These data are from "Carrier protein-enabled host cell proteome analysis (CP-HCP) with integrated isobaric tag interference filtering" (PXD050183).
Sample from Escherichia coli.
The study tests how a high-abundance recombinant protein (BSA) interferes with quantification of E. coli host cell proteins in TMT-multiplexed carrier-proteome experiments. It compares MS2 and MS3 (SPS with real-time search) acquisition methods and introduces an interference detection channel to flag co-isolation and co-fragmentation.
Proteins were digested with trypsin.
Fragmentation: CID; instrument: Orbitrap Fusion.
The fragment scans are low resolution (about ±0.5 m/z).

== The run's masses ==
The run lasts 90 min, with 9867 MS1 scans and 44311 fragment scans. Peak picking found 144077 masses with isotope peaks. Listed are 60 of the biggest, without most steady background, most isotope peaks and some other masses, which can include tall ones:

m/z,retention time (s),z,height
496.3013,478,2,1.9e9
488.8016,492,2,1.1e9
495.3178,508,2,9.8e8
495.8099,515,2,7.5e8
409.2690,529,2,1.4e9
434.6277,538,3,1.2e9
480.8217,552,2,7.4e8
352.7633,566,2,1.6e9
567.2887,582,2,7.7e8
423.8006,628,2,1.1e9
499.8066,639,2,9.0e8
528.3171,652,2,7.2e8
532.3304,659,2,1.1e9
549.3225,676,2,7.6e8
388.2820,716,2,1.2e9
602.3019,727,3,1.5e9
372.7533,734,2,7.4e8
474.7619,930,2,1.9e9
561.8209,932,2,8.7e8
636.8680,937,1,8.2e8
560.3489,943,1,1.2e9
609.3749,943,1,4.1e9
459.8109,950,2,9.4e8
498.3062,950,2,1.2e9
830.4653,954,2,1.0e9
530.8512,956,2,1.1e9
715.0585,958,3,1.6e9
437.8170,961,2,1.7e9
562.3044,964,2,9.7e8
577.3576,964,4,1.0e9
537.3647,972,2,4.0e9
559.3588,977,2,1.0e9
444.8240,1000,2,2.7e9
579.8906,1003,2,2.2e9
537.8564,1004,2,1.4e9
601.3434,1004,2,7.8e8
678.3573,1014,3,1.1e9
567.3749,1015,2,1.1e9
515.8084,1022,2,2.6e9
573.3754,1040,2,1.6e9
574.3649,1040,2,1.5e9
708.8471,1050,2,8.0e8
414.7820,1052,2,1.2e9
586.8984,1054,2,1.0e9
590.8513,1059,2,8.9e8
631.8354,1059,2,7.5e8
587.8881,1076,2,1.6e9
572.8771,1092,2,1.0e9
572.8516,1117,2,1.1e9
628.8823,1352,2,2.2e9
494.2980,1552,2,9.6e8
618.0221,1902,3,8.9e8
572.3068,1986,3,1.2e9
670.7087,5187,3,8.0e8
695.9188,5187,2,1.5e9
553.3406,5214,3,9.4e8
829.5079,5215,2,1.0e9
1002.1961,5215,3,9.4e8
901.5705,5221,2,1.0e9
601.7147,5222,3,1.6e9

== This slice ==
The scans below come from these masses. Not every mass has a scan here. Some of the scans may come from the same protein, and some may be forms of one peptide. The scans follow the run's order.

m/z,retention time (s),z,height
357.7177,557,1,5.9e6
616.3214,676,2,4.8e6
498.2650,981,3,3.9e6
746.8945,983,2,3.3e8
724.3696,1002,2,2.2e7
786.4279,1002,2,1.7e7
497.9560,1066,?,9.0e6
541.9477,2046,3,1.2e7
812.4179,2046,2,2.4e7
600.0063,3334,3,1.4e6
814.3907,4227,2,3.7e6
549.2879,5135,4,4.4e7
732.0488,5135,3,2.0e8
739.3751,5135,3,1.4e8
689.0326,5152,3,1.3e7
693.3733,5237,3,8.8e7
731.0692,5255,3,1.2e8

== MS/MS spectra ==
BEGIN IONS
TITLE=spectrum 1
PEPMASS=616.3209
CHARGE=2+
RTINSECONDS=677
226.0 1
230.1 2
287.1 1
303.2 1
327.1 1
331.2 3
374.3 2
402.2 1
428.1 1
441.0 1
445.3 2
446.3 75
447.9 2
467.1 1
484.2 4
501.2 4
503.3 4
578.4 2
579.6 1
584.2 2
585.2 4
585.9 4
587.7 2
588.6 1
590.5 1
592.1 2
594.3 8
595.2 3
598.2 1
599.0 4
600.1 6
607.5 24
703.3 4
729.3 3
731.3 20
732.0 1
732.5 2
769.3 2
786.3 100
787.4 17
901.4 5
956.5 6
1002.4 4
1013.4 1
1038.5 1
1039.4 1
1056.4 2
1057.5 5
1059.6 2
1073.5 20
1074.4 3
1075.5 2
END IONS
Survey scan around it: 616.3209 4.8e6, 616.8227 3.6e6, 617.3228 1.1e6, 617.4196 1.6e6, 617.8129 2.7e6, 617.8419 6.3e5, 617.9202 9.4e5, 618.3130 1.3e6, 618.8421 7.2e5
Fragment assignments:
501.2	y4
729.3	y6
786.3	y7
901.4	y8
331.2	b1
446.3	b2
503.3	b3
731.3	b5
956.5	b7
1057.5	b8
484.2	y4-NH3
703.3	a5
607.5	p-H2O(2+)
787.4	y7 isotope
Peptide: [+229.1629]-TDGPMPQTR
Conf.: 99%
From: Elongation factor Tu (tufA, P0A6N3)

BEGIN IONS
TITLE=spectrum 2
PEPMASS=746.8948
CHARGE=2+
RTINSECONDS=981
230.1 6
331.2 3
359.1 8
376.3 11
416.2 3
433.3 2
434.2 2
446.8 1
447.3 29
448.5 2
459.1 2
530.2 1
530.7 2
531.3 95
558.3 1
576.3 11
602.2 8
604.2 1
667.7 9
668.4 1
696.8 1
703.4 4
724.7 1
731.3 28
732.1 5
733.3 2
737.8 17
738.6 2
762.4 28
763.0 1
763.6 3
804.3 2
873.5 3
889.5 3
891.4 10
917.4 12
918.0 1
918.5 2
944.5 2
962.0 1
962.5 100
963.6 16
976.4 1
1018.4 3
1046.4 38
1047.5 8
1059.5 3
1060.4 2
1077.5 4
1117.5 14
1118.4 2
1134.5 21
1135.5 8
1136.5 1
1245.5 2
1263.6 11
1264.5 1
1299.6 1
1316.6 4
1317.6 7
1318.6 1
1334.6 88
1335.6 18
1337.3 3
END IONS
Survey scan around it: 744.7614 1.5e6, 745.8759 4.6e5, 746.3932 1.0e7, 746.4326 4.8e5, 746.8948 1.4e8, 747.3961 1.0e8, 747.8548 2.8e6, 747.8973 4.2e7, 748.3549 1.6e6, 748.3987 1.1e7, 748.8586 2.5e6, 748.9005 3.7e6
Fragment assignments:
376.3	y1
447.3	y2
576.3	y3
762.4	y4
891.4	y5
962.5	y6
1077.5	y7
1134.5	y8
359.1	b1
416.2	b2
531.3	b3
602.2	b4
731.3	b5
917.4	b6
1046.4	b7
1117.5	b8
873.5	y5-H2O
944.5	y6-H2O
1059.5	y7-H2O
331.2	a1
703.4	a5
1018.4	a7
737.8	p-H2O(2+)
448.5	y2 isotope
732.1	b5 isotope
963.6	y6 isotope
1047.5	b7 isotope
1118.4	b8 isotope
1135.5	y8 isotope
Peptide: [+229.1629]-EGDAEWEAK[+229.1629]
Conf.: 99%
From: Elongation factor Tu (tufA, P0A6N3)

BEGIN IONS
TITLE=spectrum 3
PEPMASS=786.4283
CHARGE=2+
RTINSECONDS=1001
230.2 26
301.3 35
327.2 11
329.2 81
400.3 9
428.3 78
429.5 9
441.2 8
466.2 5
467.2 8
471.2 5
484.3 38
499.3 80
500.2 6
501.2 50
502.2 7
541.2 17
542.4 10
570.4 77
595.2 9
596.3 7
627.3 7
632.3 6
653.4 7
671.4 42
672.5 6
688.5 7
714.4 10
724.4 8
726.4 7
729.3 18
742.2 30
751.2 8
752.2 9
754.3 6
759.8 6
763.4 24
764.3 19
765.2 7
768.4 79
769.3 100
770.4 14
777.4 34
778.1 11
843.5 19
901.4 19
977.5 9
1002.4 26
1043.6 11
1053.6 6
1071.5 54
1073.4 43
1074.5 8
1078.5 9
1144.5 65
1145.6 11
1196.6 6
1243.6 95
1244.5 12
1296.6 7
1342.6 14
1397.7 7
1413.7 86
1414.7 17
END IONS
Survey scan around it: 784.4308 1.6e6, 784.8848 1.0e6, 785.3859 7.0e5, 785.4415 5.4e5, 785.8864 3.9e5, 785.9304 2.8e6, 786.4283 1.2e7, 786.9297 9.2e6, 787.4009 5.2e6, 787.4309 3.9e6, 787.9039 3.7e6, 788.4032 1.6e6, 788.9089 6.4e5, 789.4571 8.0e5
Compared with scan 1, this peptide measures about 340.21 Da heavier. Recurring here: that scan's y4, y6 and y8. Shifted by that mass: that scan's b1 to 671.4 (b5 here), b3 to 843.5 (b7 here), b5 to 1071.5 (b9 here), b7 to 1296.6 (b11 here), b8 to 1397.7 (b12 here).
Fragment assignments:
501.2	y4
632.3	y5
729.3	y6
901.4	y8
1002.4	y9
1073.4	y10
1144.5	y11
1243.6	y12
329.2	b1
428.3	b2
499.3	b3
570.4	b4
671.4	b5
843.5	b7
1071.5	b9
1296.6	b11
1397.7	b12
653.4	b5-H2O
768.4	b6-H2O
1053.6	b9-H2O
301.3	a1
400.3	a2
471.2	a3
542.4	a4
1043.6	a9
777.4	p-H2O(2+)
429.5	b2 isotope
500.2	b3 isotope
502.2	y4 isotope
672.5	b5 isotope
1074.5	y10 isotope
1145.6	y11 isotope
1244.5	y12 isotope
Peptide: [+229.1629]-VVAATDGPMPQTR
Conf.: 99%
From: Elongation factor Tu (tufA, P0A6N3)

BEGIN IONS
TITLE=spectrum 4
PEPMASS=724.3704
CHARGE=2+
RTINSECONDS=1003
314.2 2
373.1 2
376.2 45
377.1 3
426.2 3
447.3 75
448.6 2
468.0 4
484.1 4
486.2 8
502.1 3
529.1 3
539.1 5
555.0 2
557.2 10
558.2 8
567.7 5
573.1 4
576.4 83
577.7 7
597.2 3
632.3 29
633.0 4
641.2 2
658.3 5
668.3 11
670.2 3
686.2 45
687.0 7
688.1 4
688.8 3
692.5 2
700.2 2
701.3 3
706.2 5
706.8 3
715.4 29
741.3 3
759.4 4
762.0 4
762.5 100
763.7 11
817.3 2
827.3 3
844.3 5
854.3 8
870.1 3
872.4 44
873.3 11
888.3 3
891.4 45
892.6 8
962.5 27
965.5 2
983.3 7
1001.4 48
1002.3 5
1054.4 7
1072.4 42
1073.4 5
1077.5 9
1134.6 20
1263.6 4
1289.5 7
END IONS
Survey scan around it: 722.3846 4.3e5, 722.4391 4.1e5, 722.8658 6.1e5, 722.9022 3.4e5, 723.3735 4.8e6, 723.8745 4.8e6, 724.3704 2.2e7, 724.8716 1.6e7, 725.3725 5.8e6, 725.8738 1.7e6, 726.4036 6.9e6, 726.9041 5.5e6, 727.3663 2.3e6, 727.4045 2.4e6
Compared with scan 2, this peptide measures about 45.05 Da lighter. The peaks in common include that scan's y1, y2, y3, y4, y5, y6, y7 and y8. Moved by the same mass: that scan's b1 to 314.2 (b3 here), b3 to 486.2 (b5 here), b4 to 557.2 (b6 here), b5 to 686.2 (b7 here), b6 to 872.4 (b8 here).
Fragment assignments:
376.2	y1
447.3	y2
576.4	y3
762.5	y4
891.4	y5
962.5	y6
1077.5	y7
1134.6	y8
1263.6	y9
632.3	y9(2+)
688.8	y10(2+)
314.2	b3
486.2	b5
557.2	b6
686.2	b7
872.4	b8
1001.4	b9
1072.4	b10
668.3	b7-H2O
854.3	b8-H2O
983.3	b9-H2O
1054.4	b10-H2O
658.3	a7
844.3	a8
715.4	p-H2O(2+)
377.1	y1 isotope
687.0	b7 isotope
873.3	b8 isotope
892.6	y5 isotope
1002.3	b9 isotope
1073.4	b10 isotope
Peptide: ALEGDAEWEAK[+229.1629]
Conf.: 99%
From: Elongation factor Tu (tufA, P0A6N3)

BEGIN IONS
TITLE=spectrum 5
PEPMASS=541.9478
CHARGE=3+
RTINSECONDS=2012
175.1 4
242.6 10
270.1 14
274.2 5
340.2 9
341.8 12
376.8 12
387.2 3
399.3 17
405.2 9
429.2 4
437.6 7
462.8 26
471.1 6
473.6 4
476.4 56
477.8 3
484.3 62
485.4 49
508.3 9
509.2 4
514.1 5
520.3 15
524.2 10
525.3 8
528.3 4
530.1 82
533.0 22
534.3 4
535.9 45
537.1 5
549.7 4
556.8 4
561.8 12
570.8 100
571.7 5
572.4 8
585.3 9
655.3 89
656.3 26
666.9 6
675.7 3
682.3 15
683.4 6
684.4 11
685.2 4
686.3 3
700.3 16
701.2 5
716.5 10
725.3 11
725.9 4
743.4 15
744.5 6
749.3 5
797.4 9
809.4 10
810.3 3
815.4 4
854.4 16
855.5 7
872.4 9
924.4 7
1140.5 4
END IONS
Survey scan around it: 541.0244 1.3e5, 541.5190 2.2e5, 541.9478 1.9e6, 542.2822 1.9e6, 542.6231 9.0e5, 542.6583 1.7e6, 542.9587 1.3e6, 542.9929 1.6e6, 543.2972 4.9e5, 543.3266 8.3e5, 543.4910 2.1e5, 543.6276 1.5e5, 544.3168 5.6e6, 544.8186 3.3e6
Fragment assignments:
175.1	y1
274.2	y2
387.2	y3
484.3	y4
242.6	y4(2+)
585.3	y5
700.3	y6
815.4	y7
872.4	y8
508.3	b2
655.3	b3
376.8	b4(2+)
809.4	b5
405.2	b5(2+)
924.4	b6
462.8	b6(2+)
520.3	b7(2+)
1140.5	b8
570.8	b8(2+)
725.3	b11(2+)
682.3	y6-H2O
341.8	y6-H2O(2+)
797.4	y7-H2O
399.3	y7-H2O(2+)
476.4	y9-H2O(2+)
549.7	y10-H2O(2+)
561.8	b8-H2O(2+)
666.9	b10-H2O(2+)
716.5	b11-H2O(2+)
535.9	p-H2O(3+)
509.2	b2 isotope
656.3	b3 isotope
701.2	y6 isotope
810.3	b5 isotope
Peptide: [+229.1629]-YDFPGDDTPIVR
Conf.: 99%
From: Elongation factor Tu (tufA, P0A6N3)

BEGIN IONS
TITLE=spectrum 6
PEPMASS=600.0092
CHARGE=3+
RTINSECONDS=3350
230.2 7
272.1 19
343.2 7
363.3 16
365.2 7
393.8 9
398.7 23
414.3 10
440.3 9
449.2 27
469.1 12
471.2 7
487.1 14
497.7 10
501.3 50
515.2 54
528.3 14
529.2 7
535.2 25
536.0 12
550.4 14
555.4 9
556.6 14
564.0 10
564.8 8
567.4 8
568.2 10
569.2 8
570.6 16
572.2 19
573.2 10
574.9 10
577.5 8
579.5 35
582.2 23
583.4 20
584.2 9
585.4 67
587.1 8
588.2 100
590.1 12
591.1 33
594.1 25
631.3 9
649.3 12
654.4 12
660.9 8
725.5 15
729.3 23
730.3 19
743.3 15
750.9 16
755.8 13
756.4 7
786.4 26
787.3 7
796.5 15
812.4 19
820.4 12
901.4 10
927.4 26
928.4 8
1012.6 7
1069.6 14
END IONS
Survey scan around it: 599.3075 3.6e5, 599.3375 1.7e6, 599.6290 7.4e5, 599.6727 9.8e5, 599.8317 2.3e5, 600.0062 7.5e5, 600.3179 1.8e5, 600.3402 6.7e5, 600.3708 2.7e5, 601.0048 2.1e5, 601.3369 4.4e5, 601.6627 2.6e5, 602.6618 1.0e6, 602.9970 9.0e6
Compared with scan 3, this peptide measures about 226.16 Da heavier. Shared peaks include that scan's y4, y6 and y8. Shifted by that mass: scan 3's b1 to 555.4 (b3 here), b2 to 654.4 (b4 here), b3 to 725.5 (b5 here), b4 to 796.5 (b6 here), b7 to 1069.6 (b9 here).
Fragment assignments:
501.3	y4
729.3	y6
365.2	y6(2+)
786.4	y7
393.8	y7(2+)
901.4	y8
343.2	b1
555.4	b3
654.4	b4
725.5	b5
796.5	b6
1012.6	b8
1069.6	b9
812.4	b14(2+)
440.3	b7-H2O(2+)
574.9	b10-H2O(2+)
594.1	p-H2O(3+)
787.3	y7 isotope
Peptide: [+229.1629]-ILVVAATDGPMPQTR
Conf.: 99%
From: Elongation factor Tu (tufA, P0A6N3)

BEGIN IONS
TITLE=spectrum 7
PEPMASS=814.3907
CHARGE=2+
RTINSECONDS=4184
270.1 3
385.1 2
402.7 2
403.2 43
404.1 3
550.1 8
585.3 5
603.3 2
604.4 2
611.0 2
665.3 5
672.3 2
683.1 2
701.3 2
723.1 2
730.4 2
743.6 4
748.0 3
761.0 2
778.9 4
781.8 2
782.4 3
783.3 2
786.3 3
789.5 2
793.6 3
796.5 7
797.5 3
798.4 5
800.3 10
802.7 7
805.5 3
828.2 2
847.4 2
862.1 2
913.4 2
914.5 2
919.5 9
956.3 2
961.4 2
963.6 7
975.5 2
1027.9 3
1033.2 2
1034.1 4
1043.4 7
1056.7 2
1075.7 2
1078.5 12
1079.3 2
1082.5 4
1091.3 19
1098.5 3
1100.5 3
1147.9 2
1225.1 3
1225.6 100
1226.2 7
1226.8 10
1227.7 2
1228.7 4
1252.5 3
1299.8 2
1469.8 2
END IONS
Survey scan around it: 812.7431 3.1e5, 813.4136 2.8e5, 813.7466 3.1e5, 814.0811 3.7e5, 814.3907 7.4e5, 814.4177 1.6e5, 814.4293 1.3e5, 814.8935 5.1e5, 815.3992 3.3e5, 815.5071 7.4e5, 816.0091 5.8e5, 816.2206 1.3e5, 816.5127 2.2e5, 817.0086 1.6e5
Fragment assignments:
403.2	y4
550.1	y5
665.3	y6
956.3	y8
1043.4	y9
585.3	b3
672.3	b4
800.3	b5
963.6	b6
1078.5	b7
1225.6	b8
385.1	y4-H2O
1252.5	y11-NH3
782.4	b5-H2O
805.5	p-H2O(2+)
404.1	y4 isotope
Peptide: [+229.1629]-ELLSQYDFPGDD
Conf.: 99%
From: Elongation factor Tu (tufA, P0A6N3)

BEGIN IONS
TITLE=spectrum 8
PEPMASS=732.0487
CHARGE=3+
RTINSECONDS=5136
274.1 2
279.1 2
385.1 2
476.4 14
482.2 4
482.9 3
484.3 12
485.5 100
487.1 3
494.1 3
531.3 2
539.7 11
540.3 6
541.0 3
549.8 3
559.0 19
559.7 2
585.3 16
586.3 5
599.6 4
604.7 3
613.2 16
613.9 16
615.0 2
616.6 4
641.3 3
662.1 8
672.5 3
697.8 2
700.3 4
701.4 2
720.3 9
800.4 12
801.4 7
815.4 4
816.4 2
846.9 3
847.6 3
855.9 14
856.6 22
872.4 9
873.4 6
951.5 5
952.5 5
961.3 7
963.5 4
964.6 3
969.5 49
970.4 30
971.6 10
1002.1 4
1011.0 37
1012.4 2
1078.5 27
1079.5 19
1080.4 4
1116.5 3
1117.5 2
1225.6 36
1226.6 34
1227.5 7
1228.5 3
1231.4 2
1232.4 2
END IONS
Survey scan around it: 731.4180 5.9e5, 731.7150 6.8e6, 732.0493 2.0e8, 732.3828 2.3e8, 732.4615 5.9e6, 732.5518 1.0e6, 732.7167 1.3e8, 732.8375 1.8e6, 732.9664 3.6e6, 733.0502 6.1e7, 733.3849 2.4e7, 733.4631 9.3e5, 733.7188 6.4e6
Compared with scan 7, this peptide measures about 566.36 Da heavier. Recurring here: that scan's b4, b5, b6, b7 and b8. Shifted by that mass: that scan's y4 to 969.5 (y9 here), y5 to 1116.5 (y10 here), y6 to 1231.4 (y11 here).
Fragment assignments:
274.1	y2
484.3	y4
700.3	y6
815.4	y7
872.4	y8
969.5	y9
485.5	y9(2+)
1116.5	y10
559.0	y10(2+)
1231.4	y11
697.8	y12(2+)
672.5	b4
800.4	b5
963.5	b6
1078.5	b7
539.7	b7(2+)
1225.6	b8
613.2	b8(2+)
662.1	b9(2+)
855.9	b13(2+)
1011.0	b16(2+)
476.4	y9-H2O(2+)
846.9	b13-H2O(2+)
585.3	y5 or b3
701.4	y6 isotope
801.4	b5 isotope
816.4	y7 isotope
873.4	y8 isotope
964.6	b6 isotope
970.4	y9 isotope
1079.5	b7 isotope
1117.5	y10 isotope
1226.6	b8 isotope
1232.4	y11 isotope
Peptide: [+229.1629]-ELLSQYDFPGDDTPIVR
Conf.: 99%
From: Elongation factor Tu (tufA, P0A6N3)

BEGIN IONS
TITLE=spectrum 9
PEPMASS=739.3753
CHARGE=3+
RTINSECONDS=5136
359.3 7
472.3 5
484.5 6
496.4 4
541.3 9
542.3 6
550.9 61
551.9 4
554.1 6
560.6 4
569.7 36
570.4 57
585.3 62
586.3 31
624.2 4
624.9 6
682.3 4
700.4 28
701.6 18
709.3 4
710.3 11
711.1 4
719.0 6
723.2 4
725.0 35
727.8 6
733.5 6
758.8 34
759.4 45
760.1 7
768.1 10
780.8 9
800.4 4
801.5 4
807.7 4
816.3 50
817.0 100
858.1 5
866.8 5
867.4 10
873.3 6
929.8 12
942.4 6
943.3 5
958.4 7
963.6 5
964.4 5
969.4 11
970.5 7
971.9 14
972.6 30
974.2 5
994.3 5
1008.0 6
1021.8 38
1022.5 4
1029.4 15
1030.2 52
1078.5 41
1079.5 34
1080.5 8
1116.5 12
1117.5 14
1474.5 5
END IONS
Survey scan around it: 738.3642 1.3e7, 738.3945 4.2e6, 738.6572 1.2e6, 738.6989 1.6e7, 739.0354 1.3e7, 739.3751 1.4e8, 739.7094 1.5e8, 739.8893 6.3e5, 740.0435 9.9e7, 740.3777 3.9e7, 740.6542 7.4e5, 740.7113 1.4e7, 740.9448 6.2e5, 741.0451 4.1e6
Relative to scan 8, this peptide measures about 21.98 Da heavier. Recurring here: scan 8's b5, b6, y6, y9 and y10. Moved by the same mass, divided by the ion's charge: that scan's b7(2+) to 550.9, b8(2+) to 624.2, b13(2+) to 866.8, b16(2+) to 1021.8.
Fragment assignments:
700.4	y6
969.4	y9
1116.5	y10
709.3	y12(2+)
873.3	y15(2+)
929.8	y16(2+)
472.3	b2
800.4	b5
963.6	b6
550.9	b7(2+)
624.2	b8(2+)
759.4	b11(2+)
866.8	b13(2+)
971.9	b15(2+)
1021.8	b16(2+)
682.3	y6-H2O
585.3	y5 or b3
816.3	y14(2+) or b12(2+)
970.5	y9 isotope
Peptide: [+229.1629]-ELLSQYDFPGDDTPIVR and a sodium ion in place of a proton (+21.982 Da), position not fixed by the fragments
Conf.: 90%
From: Elongation factor Tu (tufA, P0A6N3)

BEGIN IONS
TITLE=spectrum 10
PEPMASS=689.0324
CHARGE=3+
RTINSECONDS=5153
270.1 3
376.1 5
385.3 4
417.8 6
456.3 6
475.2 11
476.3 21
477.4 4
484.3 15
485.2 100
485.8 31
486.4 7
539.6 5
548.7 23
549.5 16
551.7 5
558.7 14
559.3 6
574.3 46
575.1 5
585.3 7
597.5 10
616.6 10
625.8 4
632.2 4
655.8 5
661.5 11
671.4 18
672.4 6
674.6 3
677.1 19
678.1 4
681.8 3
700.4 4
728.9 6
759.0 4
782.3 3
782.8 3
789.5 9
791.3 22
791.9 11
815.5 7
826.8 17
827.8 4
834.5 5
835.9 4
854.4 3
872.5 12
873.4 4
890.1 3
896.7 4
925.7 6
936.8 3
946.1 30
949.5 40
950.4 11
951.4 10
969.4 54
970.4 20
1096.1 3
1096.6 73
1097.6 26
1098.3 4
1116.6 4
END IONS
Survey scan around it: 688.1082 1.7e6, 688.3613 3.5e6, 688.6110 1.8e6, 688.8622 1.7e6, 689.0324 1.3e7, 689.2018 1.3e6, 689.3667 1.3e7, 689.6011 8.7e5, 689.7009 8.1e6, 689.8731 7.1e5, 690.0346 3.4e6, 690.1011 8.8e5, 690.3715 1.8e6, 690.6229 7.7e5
Compared with scan 8, this peptide measures about 129.05 Da lighter. The peaks in common include scan 8's y4, y6, y7, y8, y9, y9(2+), y10 and y10(2+). Moved by the same mass, divided by the ion's charge: scan 8's b5 to 671.4 (b4 here), b6 to 834.5 (b5 here), b7 to 949.5 (b6 here), b7(2+) to 475.2 (b6(2+) here), b8 to 1096.6 (b7 here).
Fragment assignments:
484.3	y4
585.3	y5
700.4	y6
815.5	y7
872.5	y8
969.4	y9
485.2	y9(2+)
1116.6	y10
558.7	y10(2+)
616.6	y11(2+)
456.3	b2
671.4	b4
834.5	b5
949.5	b6
475.2	b6(2+)
1096.6	b7
597.5	b8(2+)
625.8	b9(2+)
791.3	b12(2+)
946.1	b15(2+)
854.4	y8-H2O
476.3	y9-H2O(2+)
672.4	b4 isotope
873.4	y8 isotope
950.4	b6 isotope
970.4	y9 isotope
1097.6	b7 isotope
Peptide: [+229.1629]-LLSQYDFPGDDTPIVR
Conf.: 99%
From: Elongation factor Tu (tufA, P0A6N3)

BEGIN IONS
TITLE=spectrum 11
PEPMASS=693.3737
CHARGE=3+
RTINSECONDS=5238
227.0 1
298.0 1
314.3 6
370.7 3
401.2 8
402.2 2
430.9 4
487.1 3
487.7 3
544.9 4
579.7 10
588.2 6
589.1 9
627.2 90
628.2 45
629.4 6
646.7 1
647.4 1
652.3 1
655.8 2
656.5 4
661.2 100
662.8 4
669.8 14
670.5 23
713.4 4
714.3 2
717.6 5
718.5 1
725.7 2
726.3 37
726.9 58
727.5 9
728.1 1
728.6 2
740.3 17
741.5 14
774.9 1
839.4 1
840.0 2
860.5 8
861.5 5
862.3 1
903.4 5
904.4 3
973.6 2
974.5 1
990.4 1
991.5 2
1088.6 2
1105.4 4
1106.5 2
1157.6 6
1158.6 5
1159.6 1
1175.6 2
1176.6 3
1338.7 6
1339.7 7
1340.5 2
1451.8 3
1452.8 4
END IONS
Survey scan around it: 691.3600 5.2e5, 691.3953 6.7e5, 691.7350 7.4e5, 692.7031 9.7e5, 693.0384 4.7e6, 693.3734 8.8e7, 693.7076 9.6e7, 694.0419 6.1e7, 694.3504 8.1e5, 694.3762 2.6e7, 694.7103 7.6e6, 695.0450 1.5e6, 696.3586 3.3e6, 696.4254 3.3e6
Fragment assignments:
401.2	y3
627.2	y5
314.3	y5(2+)
740.3	y6
370.7	y6(2+)
903.4	y7
1105.4	y9
656.5	b4
713.4	b5
860.5	b6
973.6	b7
1088.6	b8
1175.6	b9
588.2	b9(2+)
1338.7	b10
669.8	b10(2+)
1451.8	b11
726.9	b11(2+)
1157.6	b9-H2O
661.2	b10-H2O(2+)
579.7	b9-H2O(2+) or b9-NH3(2+)
402.2	y3 isotope
628.2	y5 isotope
714.3	b5 isotope
904.4	y7 isotope
974.5	b7 isotope
1106.5	y9 isotope
1158.6	b9-H2O isotope
Peptide: [+229.1629]-LELAGFLDSYIPEPER
Conf.: 99%
From: Elongation factor Tu (tufA, P0A6N3)

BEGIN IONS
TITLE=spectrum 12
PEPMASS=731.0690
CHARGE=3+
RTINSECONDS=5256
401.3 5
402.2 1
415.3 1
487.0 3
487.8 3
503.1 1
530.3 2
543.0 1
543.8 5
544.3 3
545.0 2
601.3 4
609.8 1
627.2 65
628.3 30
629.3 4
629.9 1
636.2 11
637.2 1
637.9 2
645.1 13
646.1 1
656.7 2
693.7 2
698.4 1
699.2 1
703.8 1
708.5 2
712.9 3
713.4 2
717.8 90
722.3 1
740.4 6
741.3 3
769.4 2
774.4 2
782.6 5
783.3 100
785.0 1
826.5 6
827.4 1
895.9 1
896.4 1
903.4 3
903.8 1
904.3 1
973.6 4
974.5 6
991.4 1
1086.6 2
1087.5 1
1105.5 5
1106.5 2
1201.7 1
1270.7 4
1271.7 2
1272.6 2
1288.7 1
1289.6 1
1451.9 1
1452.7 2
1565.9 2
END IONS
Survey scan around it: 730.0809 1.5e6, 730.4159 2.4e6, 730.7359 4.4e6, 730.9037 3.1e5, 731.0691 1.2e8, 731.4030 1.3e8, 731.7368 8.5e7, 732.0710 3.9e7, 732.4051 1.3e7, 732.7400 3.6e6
Compared with scan 11, this peptide measures about 113.09 Da heavier. The peaks in common include scan 11's y3, y5, y6, y7 and y9. Moved by the same mass, divided by the ion's charge: that scan's b4 to 769.4 (b5 here), b5 to 826.5 (b6 here), b6 to 973.6 (b7 here), b9 to 1288.7 (b10 here), b9(2+) to 645.1 (b10(2+) here).
Fragment assignments:
401.3	y3
627.2	y5
740.4	y6
903.4	y7
1105.5	y9
769.4	b5
826.5	b6
973.6	b7
543.8	b8(2+)
1288.7	b10
645.1	b10(2+)
783.3	b12(2+)
1270.7	b10-H2O
636.2	b10-H2O(2+)
717.8	b11-H2O(2+)
402.2	y3 isotope
628.3	y5 isotope
741.3	y6 isotope
827.4	b6 isotope
1106.5	y9 isotope
1271.7	b10-H2O isotope
1289.6	b10 isotope
Peptide: [+229.1629]-ILELAGFLDSYIPEPER
Conf.: 99%
From: Elongation factor Tu (tufA, P0A6N3)

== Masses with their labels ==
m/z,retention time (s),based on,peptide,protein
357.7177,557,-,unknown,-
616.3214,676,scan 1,[+229.1629]-TDGPMPQTR,tufA
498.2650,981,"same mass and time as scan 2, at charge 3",[+229.1629]-EGDAEWEAK[+229.1629],tufA
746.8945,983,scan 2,[+229.1629]-EGDAEWEAK[+229.1629],tufA
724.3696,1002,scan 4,ALEGDAEWEAK[+229.1629],tufA
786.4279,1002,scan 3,[+229.1629]-VVAATDGPMPQTR,tufA
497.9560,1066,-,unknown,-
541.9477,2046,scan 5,[+229.1629]-YDFPGDDTPIVR,tufA
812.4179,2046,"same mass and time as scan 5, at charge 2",[+229.1629]-YDFPGDDTPIVR,tufA
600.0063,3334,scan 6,[+229.1629]-ILVVAATDGPMPQTR,tufA
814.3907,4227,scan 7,[+229.1629]-ELLSQYDFPGDD,tufA
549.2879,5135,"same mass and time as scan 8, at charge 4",[+229.1629]-ELLSQYDFPGDDTPIVR,tufA
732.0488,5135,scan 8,[+229.1629]-ELLSQYDFPGDDTPIVR,tufA
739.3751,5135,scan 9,[+229.1629]-ELLSQYDFPGDDTPIVR + a sodium ion in place of a proton (+21.982 Da) (site open),tufA
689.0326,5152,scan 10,[+229.1629]-LLSQYDFPGDDTPIVR,tufA
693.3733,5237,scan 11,[+229.1629]-LELAGFLDSYIPEPER,tufA
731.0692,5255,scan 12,[+229.1629]-ILELAGFLDSYIPEPER,tufA

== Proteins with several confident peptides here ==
- Scans 1, 2, 3, 4, 5, 6, 7, 8, 9, 10, 11 and 12: 11 peptides of Elongation factor Tu (tufA, P0A6N3). These scans cover residues 103-117, 156-172 and 178-205 of its 394 residues.